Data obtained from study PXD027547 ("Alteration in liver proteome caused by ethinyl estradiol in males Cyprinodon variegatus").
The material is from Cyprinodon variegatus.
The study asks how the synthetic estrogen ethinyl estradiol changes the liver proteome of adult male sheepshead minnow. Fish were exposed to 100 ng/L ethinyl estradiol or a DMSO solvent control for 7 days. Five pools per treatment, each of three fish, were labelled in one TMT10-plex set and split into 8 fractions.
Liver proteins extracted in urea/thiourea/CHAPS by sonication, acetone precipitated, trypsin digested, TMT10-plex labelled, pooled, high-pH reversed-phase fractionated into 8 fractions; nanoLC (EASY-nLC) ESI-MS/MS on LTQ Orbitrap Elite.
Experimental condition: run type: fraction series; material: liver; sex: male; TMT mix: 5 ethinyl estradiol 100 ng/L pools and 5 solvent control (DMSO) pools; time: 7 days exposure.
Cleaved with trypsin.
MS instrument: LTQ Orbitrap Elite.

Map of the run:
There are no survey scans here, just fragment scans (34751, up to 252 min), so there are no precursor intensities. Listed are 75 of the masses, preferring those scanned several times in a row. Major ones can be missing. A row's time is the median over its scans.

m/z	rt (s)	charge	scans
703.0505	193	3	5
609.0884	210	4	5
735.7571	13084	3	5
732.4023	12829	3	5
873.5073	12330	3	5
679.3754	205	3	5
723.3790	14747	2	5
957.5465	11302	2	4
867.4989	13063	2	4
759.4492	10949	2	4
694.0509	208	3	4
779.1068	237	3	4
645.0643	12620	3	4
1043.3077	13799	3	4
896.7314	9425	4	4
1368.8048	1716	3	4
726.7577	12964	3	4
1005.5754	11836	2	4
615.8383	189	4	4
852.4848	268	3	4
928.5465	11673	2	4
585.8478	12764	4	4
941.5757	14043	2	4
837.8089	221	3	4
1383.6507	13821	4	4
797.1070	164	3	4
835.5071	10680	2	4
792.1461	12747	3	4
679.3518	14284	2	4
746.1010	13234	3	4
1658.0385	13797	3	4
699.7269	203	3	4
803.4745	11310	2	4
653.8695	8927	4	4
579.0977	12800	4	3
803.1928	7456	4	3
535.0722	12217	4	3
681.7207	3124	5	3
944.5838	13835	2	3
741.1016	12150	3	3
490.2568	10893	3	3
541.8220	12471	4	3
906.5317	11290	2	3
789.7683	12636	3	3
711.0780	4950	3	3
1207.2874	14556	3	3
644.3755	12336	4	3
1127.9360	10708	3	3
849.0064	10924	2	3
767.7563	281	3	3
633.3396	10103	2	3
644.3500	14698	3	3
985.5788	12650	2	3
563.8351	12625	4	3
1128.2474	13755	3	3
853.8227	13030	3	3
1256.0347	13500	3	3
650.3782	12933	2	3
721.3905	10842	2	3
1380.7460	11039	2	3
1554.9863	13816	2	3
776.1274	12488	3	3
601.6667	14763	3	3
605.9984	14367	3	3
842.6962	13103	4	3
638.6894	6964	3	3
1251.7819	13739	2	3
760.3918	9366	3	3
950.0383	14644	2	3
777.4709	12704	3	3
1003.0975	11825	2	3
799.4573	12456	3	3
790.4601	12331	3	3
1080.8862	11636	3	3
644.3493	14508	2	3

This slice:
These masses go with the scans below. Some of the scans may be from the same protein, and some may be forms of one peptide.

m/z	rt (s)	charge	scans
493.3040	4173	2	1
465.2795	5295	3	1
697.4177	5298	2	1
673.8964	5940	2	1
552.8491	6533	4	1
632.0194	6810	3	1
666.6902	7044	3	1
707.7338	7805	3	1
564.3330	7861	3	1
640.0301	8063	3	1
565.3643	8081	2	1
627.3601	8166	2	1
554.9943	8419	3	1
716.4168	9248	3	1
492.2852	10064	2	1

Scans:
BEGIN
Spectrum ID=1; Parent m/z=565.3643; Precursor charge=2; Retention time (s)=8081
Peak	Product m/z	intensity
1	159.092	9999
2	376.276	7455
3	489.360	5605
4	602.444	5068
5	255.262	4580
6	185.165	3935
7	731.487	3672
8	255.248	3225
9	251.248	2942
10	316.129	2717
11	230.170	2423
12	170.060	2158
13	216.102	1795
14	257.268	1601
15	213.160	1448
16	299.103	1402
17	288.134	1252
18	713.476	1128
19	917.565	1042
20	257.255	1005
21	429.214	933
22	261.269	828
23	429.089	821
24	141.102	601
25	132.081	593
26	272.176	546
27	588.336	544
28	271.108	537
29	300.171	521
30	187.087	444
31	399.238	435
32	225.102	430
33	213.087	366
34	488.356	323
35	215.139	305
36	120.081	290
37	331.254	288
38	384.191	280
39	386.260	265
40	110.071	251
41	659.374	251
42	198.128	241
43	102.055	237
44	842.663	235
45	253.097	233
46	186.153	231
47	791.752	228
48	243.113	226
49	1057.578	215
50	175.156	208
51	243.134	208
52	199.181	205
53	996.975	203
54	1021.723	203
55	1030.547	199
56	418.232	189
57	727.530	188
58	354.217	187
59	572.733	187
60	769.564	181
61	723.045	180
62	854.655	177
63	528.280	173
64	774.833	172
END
Identified fragments:
* 376.28 = y(1)
* 489.36 = y(2)
* 602.44 = y(3)
* 731.49 = y(4)
* 917.57 = y(5)
* 213.16 = b(2)
* 399.24 = b(3)
* 528.28 = b(4)
* 713.48 = y(4)-H2O
* 185.17 = a(2)
* 215.14 = EL-CO internal
* 243.13 = EL internal
* 272.18 = IW-CO internal
* 288.13 = WE-CO internal
* 300.17 = IW internal
* 316.13 = WE internal
* 429.21 = IWE internal
* 102.06 = E immonium
* 159.09 = W immonium
* 230.17 = cleaved tag
Top candidate: VIWELIK(tmt)
Match probability: 98%
From: Isocitrate dehydrogenase [NADP] (A0A3Q2C9H4)

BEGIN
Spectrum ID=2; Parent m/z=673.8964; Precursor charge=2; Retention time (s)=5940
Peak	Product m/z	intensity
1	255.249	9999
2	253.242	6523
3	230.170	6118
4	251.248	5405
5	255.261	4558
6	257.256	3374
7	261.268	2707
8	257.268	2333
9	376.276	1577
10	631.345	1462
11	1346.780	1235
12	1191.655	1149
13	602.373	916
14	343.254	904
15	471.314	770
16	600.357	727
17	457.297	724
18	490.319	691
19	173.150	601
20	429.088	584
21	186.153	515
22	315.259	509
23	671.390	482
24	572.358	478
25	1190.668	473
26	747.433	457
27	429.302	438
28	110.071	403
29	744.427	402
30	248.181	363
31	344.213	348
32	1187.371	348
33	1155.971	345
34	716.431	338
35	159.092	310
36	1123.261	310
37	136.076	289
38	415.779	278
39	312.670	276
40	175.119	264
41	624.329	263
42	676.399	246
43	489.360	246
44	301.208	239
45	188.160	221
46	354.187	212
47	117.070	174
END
Identified fragments:
* 376.28 = y(1)
* 490.32 = y(2)
* 676.40 = y(3)
* 747.43 = y(4)
* 343.25 = b(1)
* 471.31 = b(2)
* 600.36 = b(3)
* 671.39 = b(4)
* 315.26 = a(1)
* 572.36 = a(3)
* 1346.78 = precursor
* 159.09 = W immonium
* 230.17 = cleaved tag
Top candidate: (tmt)-LQEAWNK(tmt)
Match probability: 85%
From: NAD(P)(+)--arginine ADP-ribosyltransferase (A0A3Q2CBI3)

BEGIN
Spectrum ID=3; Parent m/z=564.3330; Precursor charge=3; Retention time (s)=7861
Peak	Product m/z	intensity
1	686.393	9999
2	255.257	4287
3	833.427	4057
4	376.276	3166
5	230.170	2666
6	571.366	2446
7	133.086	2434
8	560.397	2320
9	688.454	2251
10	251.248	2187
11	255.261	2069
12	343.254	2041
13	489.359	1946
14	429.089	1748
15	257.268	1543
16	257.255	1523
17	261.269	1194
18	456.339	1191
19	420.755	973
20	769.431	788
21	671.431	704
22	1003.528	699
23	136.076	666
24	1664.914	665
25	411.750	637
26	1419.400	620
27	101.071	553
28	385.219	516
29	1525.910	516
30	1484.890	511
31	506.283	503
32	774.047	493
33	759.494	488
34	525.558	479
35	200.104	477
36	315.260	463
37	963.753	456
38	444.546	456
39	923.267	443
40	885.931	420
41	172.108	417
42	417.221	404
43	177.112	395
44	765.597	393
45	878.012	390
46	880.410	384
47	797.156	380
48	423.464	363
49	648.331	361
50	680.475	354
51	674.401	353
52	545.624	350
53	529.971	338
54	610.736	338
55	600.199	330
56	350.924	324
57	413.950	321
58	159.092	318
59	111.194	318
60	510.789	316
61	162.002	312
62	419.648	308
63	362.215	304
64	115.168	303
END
Identified fragments:
* 376.28 = y(1)
* 489.36 = y(2)
* 560.40 = y(3)
* 688.45 = y(4)
* 759.49 = y(5)
* 343.25 = b(1)
* 456.34 = b(2)
* 571.37 = b(3)
* 686.39 = b(4)
* 833.43 = b(5)
* 1003.53 = b(7)
* 671.43 = y(4)-NH3
* 769.43 = b(5)-CH4SO
* 315.26 = a(1)
* 172.11 = AQ-CO internal
* 200.10 = AQ internal
* 101.07 = Q immonium
* 230.17 = cleaved tag
Top candidate: (tmt)-LIDDM(ox)VAQALK(tmt)
Match probability: 99%
From: Isocitrate dehydrogenase [NADP] (A0A3Q2C9H4)

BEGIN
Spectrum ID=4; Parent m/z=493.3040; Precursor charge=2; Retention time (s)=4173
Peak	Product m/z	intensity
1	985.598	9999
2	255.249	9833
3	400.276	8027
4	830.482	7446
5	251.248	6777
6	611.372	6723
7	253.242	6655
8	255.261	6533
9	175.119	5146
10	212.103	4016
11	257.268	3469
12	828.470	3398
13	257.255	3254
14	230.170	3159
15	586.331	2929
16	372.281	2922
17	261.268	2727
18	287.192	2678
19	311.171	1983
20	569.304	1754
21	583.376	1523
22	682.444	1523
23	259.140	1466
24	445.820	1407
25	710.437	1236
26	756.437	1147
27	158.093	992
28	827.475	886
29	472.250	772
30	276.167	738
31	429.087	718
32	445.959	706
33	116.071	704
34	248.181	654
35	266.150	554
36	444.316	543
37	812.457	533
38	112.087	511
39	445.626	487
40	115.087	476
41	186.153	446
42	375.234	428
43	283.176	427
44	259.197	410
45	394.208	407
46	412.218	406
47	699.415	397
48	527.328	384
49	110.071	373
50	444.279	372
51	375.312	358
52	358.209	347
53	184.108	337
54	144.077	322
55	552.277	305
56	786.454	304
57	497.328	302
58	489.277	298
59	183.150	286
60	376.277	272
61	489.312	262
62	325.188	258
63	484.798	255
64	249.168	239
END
Identified fragments:
* 175.12 = y(1)
* 276.17 = y(2)
* 375.23 = y(3)
* 489.28 = y(4)
* 586.33 = y(5)
* 699.42 = y(6)
* 287.19 = b(1)
* 400.28 = b(2)
* 497.33 = b(3)
* 611.37 = b(4)
* 710.44 = b(5)
* 158.09 = y(1)-NH3
* 259.14 = y(2)-NH3
* 358.21 = y(3)-NH3
* 472.25 = y(4)-NH3
* 569.30 = y(5)-NH3
* 259.20 = a(1)
* 372.28 = a(2)
* 583.38 = a(4)
* 682.44 = a(5)
* 985.60 = precursor
* 311.17 = PNV internal
* 325.19 = LPN internal
* 412.22 = PNVT internal
* 112.09 = R-NH3 immonium
* 230.17 = cleaved tag
Top candidate: (tmt)-GLPNVTR
Match probability: 99%
From: Isocitrate dehydrogenase [NADP] (A0A3Q2C9H4)

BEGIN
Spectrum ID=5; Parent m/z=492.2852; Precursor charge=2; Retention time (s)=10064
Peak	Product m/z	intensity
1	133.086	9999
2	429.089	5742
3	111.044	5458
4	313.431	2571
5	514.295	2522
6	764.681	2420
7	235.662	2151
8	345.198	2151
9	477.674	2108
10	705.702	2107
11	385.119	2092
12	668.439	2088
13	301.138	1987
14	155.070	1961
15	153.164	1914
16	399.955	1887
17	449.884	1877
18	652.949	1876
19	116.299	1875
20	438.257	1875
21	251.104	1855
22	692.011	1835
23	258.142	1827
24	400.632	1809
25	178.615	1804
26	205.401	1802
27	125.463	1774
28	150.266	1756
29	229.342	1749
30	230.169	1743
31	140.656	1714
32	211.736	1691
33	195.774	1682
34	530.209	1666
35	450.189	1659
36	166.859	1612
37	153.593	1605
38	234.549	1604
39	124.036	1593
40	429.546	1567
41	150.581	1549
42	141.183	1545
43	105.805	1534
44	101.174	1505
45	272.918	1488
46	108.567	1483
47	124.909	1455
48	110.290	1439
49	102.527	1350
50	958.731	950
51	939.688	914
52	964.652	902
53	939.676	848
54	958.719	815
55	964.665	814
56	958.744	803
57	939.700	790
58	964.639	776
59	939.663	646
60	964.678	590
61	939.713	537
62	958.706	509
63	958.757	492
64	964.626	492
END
Identified fragments: nothing assigned
Top candidate: none found

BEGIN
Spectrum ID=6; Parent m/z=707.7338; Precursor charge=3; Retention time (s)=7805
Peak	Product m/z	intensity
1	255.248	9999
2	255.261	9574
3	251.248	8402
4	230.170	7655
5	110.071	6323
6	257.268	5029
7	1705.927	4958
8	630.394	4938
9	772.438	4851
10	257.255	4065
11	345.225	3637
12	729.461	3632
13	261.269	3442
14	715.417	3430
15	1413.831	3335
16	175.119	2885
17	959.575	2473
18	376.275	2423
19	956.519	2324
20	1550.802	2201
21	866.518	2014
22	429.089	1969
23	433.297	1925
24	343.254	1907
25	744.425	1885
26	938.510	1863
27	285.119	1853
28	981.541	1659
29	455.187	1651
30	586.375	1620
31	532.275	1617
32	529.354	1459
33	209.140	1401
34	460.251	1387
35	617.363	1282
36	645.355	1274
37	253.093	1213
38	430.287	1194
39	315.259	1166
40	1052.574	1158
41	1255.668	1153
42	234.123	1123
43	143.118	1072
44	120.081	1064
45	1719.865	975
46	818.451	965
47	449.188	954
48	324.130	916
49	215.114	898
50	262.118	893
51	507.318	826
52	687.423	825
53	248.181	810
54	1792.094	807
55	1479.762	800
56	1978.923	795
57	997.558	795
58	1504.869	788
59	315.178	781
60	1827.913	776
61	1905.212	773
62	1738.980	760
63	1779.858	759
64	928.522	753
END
Identified fragments:
* 175.12 = y(1)
* 345.23 = y(3)
* 630.39 = y(6)
* 729.46 = y(7)
* 866.52 = y(8)
* 981.54 = y(9)
* 1052.57 = y(10)
* 343.25 = b(1)
* 430.29 = b(2)
* 529.35 = b(3)
* 586.38 = b(4)
* 715.42 = b(5)
* 772.44 = b(6)
* 956.52 = b(8)
* 1255.67 = b(11)
* 215.11 = y(2)-NH3
* 938.51 = b(8)-H2O
* 315.26 = a(1)
* 687.42 = a(5)
* 928.52 = a(8)
* 324.13 = ADH internal
* 110.07 = H immonium
* 230.17 = cleaved tag
Top candidate: (tmt)-LSVGEGPSLADHVALTIGR
Match probability: 99%
From: Elongation factor Ts, mitochondrial (TSFM, A0A3Q2C708)

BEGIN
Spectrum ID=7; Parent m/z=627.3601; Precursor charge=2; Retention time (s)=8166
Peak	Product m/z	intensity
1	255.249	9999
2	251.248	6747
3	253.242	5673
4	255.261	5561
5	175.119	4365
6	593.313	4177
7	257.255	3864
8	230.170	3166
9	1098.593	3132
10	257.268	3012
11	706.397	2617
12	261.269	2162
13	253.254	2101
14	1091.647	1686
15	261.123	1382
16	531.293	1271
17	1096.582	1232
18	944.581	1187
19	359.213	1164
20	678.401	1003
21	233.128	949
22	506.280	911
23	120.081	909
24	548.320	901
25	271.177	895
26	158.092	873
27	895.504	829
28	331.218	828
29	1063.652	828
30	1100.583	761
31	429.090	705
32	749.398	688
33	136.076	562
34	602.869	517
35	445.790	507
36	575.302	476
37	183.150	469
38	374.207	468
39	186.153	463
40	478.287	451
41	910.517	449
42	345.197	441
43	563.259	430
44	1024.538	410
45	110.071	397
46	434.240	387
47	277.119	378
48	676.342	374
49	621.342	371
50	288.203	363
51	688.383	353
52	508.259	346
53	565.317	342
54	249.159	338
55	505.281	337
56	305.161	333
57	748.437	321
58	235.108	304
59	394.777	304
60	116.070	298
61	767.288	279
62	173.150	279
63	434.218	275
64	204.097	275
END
Identified fragments:
* 175.12 = y(1)
* 288.20 = y(2)
* 548.32 = y(4)
* 748.44 = y(6)
* 895.50 = y(7)
* 359.21 = b(1)
* 506.28 = b(2)
* 593.31 = b(3)
* 706.40 = b(4)
* 158.09 = y(1)-NH3
* 271.18 = y(2)-NH3
* 434.24 = y(3)-NH3
* 531.29 = y(4)-NH3
* 575.30 = b(3)-H2O
* 688.38 = b(4)-H2O
* 331.22 = a(1)
* 478.29 = a(2)
* 565.32 = a(3)
* 678.40 = a(4)
* 374.21 = LPY internal
* 120.08 = F immonium
* 136.08 = Y immonium
* 230.17 = cleaved tag
Top candidate: (tmt)-EFSLPYLR
Match probability: 99%
From: Uroporphyrinogen decarboxylase (A0A3Q2CIS0)

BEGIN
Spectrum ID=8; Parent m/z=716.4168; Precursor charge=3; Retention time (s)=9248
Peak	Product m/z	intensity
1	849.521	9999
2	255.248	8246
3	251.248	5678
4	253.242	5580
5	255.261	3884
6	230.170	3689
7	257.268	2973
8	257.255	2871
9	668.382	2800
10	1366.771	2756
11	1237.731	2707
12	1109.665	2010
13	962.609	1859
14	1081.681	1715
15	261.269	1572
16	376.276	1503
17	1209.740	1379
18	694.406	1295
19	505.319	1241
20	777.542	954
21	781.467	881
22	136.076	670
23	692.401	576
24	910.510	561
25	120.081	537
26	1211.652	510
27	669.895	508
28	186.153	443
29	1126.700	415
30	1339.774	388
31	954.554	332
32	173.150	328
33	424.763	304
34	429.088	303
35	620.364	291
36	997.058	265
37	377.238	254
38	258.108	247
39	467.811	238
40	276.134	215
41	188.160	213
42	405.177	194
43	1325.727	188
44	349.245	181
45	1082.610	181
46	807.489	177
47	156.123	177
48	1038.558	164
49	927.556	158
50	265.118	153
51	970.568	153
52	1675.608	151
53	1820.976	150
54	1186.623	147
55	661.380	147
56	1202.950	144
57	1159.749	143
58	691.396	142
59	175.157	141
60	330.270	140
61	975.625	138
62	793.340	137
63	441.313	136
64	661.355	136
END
Identified fragments:
* 376.28 = y(1)
* 505.32 = y(2)
* 668.38 = y(3)
* 781.47 = y(4)
* 910.51 = y(5)
* 1038.56 = y(6)
* 377.24 = b(1)
* 849.52 = b(3)
* 962.61 = b(4)
* 1109.67 = b(5)
* 1237.73 = b(6)
* 1366.77 = b(7)
* 349.25 = a(1)
* 1081.68 = a(5)
* 1209.74 = a(6)
* 405.18 = FQE internal
* 120.08 = F immonium
* 136.08 = Y immonium
* 230.17 = cleaved tag
Top candidate: (tmt)-FK(tmt)DIFQEIYEK(tmt)
Match probability: 99%
From: Isocitrate dehydrogenase [NADP] (A0A3Q2C9H4)

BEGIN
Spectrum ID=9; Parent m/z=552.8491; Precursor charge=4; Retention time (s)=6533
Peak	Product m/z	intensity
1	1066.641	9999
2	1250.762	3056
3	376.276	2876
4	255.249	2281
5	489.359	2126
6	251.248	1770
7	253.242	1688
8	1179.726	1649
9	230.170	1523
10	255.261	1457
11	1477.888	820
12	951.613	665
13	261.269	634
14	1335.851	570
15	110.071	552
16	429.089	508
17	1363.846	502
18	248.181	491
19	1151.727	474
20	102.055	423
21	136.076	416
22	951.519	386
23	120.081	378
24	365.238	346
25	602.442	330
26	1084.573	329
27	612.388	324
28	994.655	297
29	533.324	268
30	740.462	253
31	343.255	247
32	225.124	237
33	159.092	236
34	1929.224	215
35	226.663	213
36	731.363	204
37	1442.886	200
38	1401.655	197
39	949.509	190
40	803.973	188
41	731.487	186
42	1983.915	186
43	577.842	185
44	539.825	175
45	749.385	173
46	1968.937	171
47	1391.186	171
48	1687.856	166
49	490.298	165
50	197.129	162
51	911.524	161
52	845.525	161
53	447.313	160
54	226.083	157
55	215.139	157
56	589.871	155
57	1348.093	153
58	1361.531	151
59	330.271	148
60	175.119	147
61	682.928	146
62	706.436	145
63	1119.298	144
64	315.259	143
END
Identified fragments:
* 376.28 = y(1)
* 489.36 = y(2)
* 602.44 = y(3)
* 731.49 = y(4)
* 845.53 = y(5)
* 343.26 = b(1)
* 951.61 = b(4)
* 1066.64 = b(5)
* 1179.73 = b(6)
* 1250.76 = b(7)
* 1363.85 = b(8)
* 1477.89 = b(9)
* 803.97 = b(10)^2
* 315.26 = a(1)
* 1151.73 = a(6)
* 1335.85 = a(8)
* 102.06 = E immonium
* 110.07 = H immonium
* 230.17 = cleaved tag
Top candidate: (tmt)-LHK(tmt)NDIAINELIK(tmt)
Match probability: 99%
From: 26S proteasome non-ATPase regulatory subunit 7 (A0A3Q2CMW0)

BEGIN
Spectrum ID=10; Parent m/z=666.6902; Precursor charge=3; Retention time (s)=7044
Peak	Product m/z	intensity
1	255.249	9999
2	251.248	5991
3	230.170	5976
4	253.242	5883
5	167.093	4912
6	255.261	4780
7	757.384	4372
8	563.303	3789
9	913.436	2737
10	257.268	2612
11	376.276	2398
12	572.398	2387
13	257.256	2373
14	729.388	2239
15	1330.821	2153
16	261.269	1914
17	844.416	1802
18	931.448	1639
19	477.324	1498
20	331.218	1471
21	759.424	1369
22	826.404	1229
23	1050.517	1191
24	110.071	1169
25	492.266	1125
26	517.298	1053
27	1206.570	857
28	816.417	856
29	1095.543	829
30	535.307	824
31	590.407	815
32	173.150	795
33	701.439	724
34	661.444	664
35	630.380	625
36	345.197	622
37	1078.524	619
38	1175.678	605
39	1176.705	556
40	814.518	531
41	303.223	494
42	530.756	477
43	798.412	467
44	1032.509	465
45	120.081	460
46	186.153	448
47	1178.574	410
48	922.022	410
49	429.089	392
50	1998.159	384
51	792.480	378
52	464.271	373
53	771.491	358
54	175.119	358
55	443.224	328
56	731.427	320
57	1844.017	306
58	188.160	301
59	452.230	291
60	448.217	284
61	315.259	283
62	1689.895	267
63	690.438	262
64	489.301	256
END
Identified fragments:
* 376.28 = y(1)
* 477.32 = y(2)
* 590.41 = y(3)
* 661.44 = y(4)
* 792.48 = y(5)
* 345.20 = b(1)
* 492.27 = b(2)
* 563.30 = b(3)
* 757.38 = b(4)
* 844.42 = b(5)
* 931.45 = b(6)
* 1078.52 = b(7)
* 1206.57 = b(8)
* 572.40 = y(3)-H2O
* 826.40 = b(5)-H2O
* 913.44 = b(6)-H2O
* 530.76 = b(7)-H2O^2
* 464.27 = a(2)
* 535.31 = a(3)
* 729.39 = a(4)
* 816.42 = a(5)
* 1050.52 = a(7)
* 1178.57 = a(8)
* 110.07 = H immonium
* 120.08 = F immonium
* 230.17 = cleaved tag
Top candidate: (tmt)-DFAH(cam)SSFQMALTK(tmt)
Match probability: 90%
From: Isocitrate dehydrogenase [NADP] (A0A3Q2C9H4)

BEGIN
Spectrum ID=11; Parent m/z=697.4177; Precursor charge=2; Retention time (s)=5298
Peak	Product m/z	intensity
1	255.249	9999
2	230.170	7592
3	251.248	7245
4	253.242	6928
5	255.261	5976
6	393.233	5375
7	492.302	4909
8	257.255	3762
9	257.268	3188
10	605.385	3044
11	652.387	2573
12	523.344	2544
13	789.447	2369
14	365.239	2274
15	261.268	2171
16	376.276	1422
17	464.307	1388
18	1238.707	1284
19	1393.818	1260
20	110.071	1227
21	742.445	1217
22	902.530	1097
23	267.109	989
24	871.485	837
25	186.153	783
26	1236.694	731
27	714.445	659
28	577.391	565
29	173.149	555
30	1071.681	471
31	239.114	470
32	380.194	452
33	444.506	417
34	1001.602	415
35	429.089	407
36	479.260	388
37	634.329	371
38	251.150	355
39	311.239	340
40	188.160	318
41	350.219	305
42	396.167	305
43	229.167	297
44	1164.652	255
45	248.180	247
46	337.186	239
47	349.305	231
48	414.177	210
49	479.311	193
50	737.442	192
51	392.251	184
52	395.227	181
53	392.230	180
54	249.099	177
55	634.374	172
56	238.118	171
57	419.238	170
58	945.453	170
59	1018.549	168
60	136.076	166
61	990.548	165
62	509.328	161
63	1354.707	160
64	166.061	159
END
Identified fragments:
* 376.28 = y(1)
* 523.34 = y(2)
* 652.39 = y(3)
* 789.45 = y(4)
* 395.23 = y(4)^2
* 902.53 = y(5)
* 1001.60 = y(6)
* 393.23 = b(1)
* 492.30 = b(2)
* 605.39 = b(3)
* 742.45 = b(4)
* 871.49 = b(5)
* 1018.55 = b(6)
* 634.37 = y(3)-H2O
* 365.24 = a(1)
* 464.31 = a(2)
* 577.39 = a(3)
* 714.45 = a(4)
* 1393.82 = precursor
* 350.22 = VIH internal
* 380.19 = IHE internal
* 396.17 = HEF-H2O internal
* 414.18 = HEF internal
* 479.26 = VIHE internal
* 110.07 = H immonium
* 136.08 = Y immonium
* 230.17 = cleaved tag
Top candidate: (tmt)-YVIHEFK(tmt)
Match probability: 99%
From: Isocitrate dehydrogenase [NADP] (A0A3Q2C9H4)

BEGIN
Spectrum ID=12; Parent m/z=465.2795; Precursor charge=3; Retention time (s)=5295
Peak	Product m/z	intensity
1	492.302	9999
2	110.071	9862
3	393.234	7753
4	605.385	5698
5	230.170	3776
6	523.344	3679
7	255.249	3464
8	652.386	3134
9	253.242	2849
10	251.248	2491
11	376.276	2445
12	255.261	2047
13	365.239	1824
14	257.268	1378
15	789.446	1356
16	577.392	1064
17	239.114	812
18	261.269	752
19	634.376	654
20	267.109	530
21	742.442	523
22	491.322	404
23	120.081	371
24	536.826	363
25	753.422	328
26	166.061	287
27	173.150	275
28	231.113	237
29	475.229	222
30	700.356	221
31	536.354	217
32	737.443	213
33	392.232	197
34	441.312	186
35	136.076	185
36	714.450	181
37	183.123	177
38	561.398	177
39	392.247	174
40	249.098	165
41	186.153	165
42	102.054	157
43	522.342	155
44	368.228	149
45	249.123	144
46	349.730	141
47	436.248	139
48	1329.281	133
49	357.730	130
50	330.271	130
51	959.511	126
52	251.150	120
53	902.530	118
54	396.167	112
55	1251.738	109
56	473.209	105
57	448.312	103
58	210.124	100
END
Same neutral mass as scan 11, at another charge and at about the same time. Recurring here: scan 11's b(2), b(3), b(4), y(1), y(2), y(3), y(4) and y(5).
Identified fragments:
* 376.28 = y(1)
* 523.34 = y(2)
* 652.39 = y(3)
* 789.45 = y(4)
* 902.53 = y(5)
* 393.23 = b(1)
* 492.30 = b(2)
* 605.39 = b(3)
* 742.44 = b(4)
* 436.25 = b(5)^2
* 634.38 = y(3)-H2O
* 365.24 = a(1)
* 577.39 = a(3)
* 714.45 = a(4)
* 239.11 = HE-CO internal
* 249.10 = HE-H2O internal
* 251.15 = IH internal
* 267.11 = HE internal
* 102.05 = E immonium
* 110.07 = H immonium
* 120.08 = F immonium
* 136.08 = Y immonium
* 230.17 = cleaved tag
Top candidate: (tmt)-YVIHEFK(tmt)
Match probability: 99%
From: Isocitrate dehydrogenase [NADP] (A0A3Q2C9H4)

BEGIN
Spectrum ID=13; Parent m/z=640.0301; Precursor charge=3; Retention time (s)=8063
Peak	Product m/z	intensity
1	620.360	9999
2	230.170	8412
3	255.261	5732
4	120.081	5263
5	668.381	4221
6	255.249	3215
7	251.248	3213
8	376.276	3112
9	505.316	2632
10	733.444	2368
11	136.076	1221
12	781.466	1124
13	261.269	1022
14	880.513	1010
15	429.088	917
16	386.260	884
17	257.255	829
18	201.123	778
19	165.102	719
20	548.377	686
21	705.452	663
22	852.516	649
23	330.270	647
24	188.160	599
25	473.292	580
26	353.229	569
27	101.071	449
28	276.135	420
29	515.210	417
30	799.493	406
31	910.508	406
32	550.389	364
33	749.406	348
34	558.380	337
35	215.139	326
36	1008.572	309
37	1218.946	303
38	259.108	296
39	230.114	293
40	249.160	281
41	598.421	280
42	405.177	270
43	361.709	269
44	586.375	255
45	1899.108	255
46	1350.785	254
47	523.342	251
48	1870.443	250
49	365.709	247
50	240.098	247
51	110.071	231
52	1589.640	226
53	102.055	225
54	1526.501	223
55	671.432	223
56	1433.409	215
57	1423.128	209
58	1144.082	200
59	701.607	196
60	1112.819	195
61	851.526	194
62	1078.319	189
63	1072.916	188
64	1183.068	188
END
Compared with scan 8, the neutral mass is about 229.16 Da lighter. The peaks in common include that scan's y(1), y(2), y(3), y(4) and y(5). Moved by the same mass: that scan's b(3) to 620.36, b(4) to 733.44, b(5) to 880.51, b(6) to 1008.57.
Identified fragments:
* 376.28 = y(1)
* 505.32 = y(2)
* 668.38 = y(3)
* 781.47 = y(4)
* 910.51 = y(5)
* 620.36 = b(3)
* 733.44 = b(4)
* 880.51 = b(5)
* 1008.57 = b(6)
* 705.45 = a(4)
* 852.52 = a(5)
* 276.14 = FQ internal
* 405.18 = FQE internal
* 473.29 = K(tmt)D internal
* 586.38 = K(tmt)DI internal
* 101.07 = Q immonium
* 102.06 = E immonium
* 120.08 = F immonium
* 136.08 = Y immonium
* 230.17 = cleaved tag
Top candidate: FK(tmt)DIFQEIYEK(tmt)
Match probability: 99%
From: Isocitrate dehydrogenase [NADP] (A0A3Q2C9H4)

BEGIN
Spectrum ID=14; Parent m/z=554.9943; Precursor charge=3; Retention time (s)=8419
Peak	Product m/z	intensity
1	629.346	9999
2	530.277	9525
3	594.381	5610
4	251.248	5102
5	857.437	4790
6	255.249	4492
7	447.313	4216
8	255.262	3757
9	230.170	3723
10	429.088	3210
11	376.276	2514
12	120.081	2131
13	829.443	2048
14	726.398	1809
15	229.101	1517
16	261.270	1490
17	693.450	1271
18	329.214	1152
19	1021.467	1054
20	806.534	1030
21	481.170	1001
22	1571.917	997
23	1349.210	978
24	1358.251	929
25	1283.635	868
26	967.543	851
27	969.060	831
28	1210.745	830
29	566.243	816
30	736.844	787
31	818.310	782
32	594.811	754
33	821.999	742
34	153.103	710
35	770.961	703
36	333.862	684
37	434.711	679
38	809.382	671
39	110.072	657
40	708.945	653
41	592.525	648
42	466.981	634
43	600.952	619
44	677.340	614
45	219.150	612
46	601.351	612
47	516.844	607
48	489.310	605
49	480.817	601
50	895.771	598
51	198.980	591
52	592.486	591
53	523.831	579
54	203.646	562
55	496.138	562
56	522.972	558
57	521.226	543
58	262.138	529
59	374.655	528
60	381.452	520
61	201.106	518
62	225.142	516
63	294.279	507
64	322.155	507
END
Identified fragments:
* 376.28 = y(1)
* 447.31 = y(2)
* 594.38 = y(3)
* 693.45 = y(4)
* 806.53 = y(5)
* 530.28 = b(3)
* 629.35 = b(4)
* 726.40 = b(5)
* 857.44 = b(6)
* 601.35 = a(4)
* 829.44 = a(6)
* 201.11 = PM-CO internal
* 229.10 = PM internal
* 120.08 = F immonium
* 230.17 = cleaved tag
Top candidate: (tmt)-GQDVPMIVFAK(tmt)
Match probability: 99%
From: Uroporphyrinogen decarboxylase (A0A3Q2CIS0)

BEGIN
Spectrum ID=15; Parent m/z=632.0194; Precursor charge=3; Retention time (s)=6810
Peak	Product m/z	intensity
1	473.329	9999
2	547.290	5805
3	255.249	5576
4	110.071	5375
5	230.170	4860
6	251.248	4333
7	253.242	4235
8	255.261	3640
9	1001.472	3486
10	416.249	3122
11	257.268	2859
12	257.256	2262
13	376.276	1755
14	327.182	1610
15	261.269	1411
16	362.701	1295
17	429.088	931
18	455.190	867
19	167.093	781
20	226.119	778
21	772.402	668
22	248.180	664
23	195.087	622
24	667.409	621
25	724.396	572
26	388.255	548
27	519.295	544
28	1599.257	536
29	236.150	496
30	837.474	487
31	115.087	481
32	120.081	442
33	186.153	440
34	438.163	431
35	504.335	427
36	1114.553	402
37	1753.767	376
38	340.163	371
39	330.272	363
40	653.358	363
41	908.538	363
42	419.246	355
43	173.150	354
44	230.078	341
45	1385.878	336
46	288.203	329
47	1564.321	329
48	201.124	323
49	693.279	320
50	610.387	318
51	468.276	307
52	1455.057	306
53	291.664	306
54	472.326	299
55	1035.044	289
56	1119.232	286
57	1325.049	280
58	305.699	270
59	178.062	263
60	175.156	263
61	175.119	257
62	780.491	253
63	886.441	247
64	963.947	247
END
Identified fragments:
* 376.28 = y(1)
* 473.33 = y(2)
* 610.39 = y(3)
* 305.70 = y(3)^2
* 667.41 = y(4)
* 780.49 = y(5)
* 416.25 = b(1)
* 547.29 = b(2)
* 772.40 = b(4)
* 886.44 = b(5)
* 1001.47 = b(6)
* 1114.55 = b(7)
* 388.26 = a(1)
* 519.30 = a(2)
* 167.09 = GH-CO internal
* 195.09 = GH internal
* 226.12 = PQ internal
* 230.08 = ND internal
* 340.16 = PQN internal
* 455.19 = PQND internal
* 110.07 = H immonium
* 230.17 = cleaved tag
Top candidate: (tmt)-WMPQNDLLGHPK(tmt)
Match probability: 99%
From: UDP-glucuronosyltransferase 2C1-like (A0A3Q2CVJ1)

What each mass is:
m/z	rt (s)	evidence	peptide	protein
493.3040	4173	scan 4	(tmt)-GLPNVTR	Isocitrate dehydrogenase [NADP] (A0A3Q2C9H4)
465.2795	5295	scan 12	(tmt)-YVIHEFK(tmt)	Isocitrate dehydrogenase [NADP] (A0A3Q2C9H4)
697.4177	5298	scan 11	(tmt)-YVIHEFK(tmt)	Isocitrate dehydrogenase [NADP] (A0A3Q2C9H4)
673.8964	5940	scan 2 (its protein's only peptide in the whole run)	(tmt)-LQEAWNK(tmt)	NAD(P)(+)--arginine ADP-ribosyltransferase (A0A3Q2CBI3) (rests on one peptide)
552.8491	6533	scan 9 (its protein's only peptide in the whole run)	(tmt)-LHK(tmt)NDIAINELIK(tmt)	26S proteasome non-ATPase regulatory subunit 7 (A0A3Q2CMW0) (rests on one peptide)
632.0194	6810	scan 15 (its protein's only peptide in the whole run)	(tmt)-WMPQNDLLGHPK(tmt)	UDP-glucuronosyltransferase 2C1-like (A0A3Q2CVJ1) (rests on one peptide)
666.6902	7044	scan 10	(tmt)-DFAH(cam)SSFQMALTK(tmt)	Isocitrate dehydrogenase [NADP] (A0A3Q2C9H4)
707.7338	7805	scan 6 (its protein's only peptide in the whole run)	(tmt)-LSVGEGPSLADHVALTIGR	TSFM (rests on one peptide)
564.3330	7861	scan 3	(tmt)-LIDDM(ox)VAQALK(tmt)	Isocitrate dehydrogenase [NADP] (A0A3Q2C9H4)
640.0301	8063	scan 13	FK(tmt)DIFQEIYEK(tmt)	Isocitrate dehydrogenase [NADP] (A0A3Q2C9H4)
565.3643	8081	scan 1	VIWELIK(tmt)	Isocitrate dehydrogenase [NADP] (A0A3Q2C9H4)
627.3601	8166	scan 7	(tmt)-EFSLPYLR	Uroporphyrinogen decarboxylase (A0A3Q2CIS0)
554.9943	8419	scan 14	(tmt)-GQDVPMIVFAK(tmt)	Uroporphyrinogen decarboxylase (A0A3Q2CIS0)
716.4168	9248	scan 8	(tmt)-FK(tmt)DIFQEIYEK(tmt)	Isocitrate dehydrogenase [NADP] (A0A3Q2C9H4)
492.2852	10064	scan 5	unlabelled	-

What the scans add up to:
- Scans 1, 3, 4, 8, 10, 11, 12 and 13: 6 peptides of Isocitrate dehydrogenase [NADP] (A0A3Q2C9H4). These scans cover residues 21-27, 166-172, 190-202, 222-232, 249-259 and 381-387 of its 414 residues.
- Scans 7 and 14: 2 peptides of Uroporphyrinogen decarboxylase (A0A3Q2CIS0). These scans cover residues 173-180 and 194-204 of its 309 residues.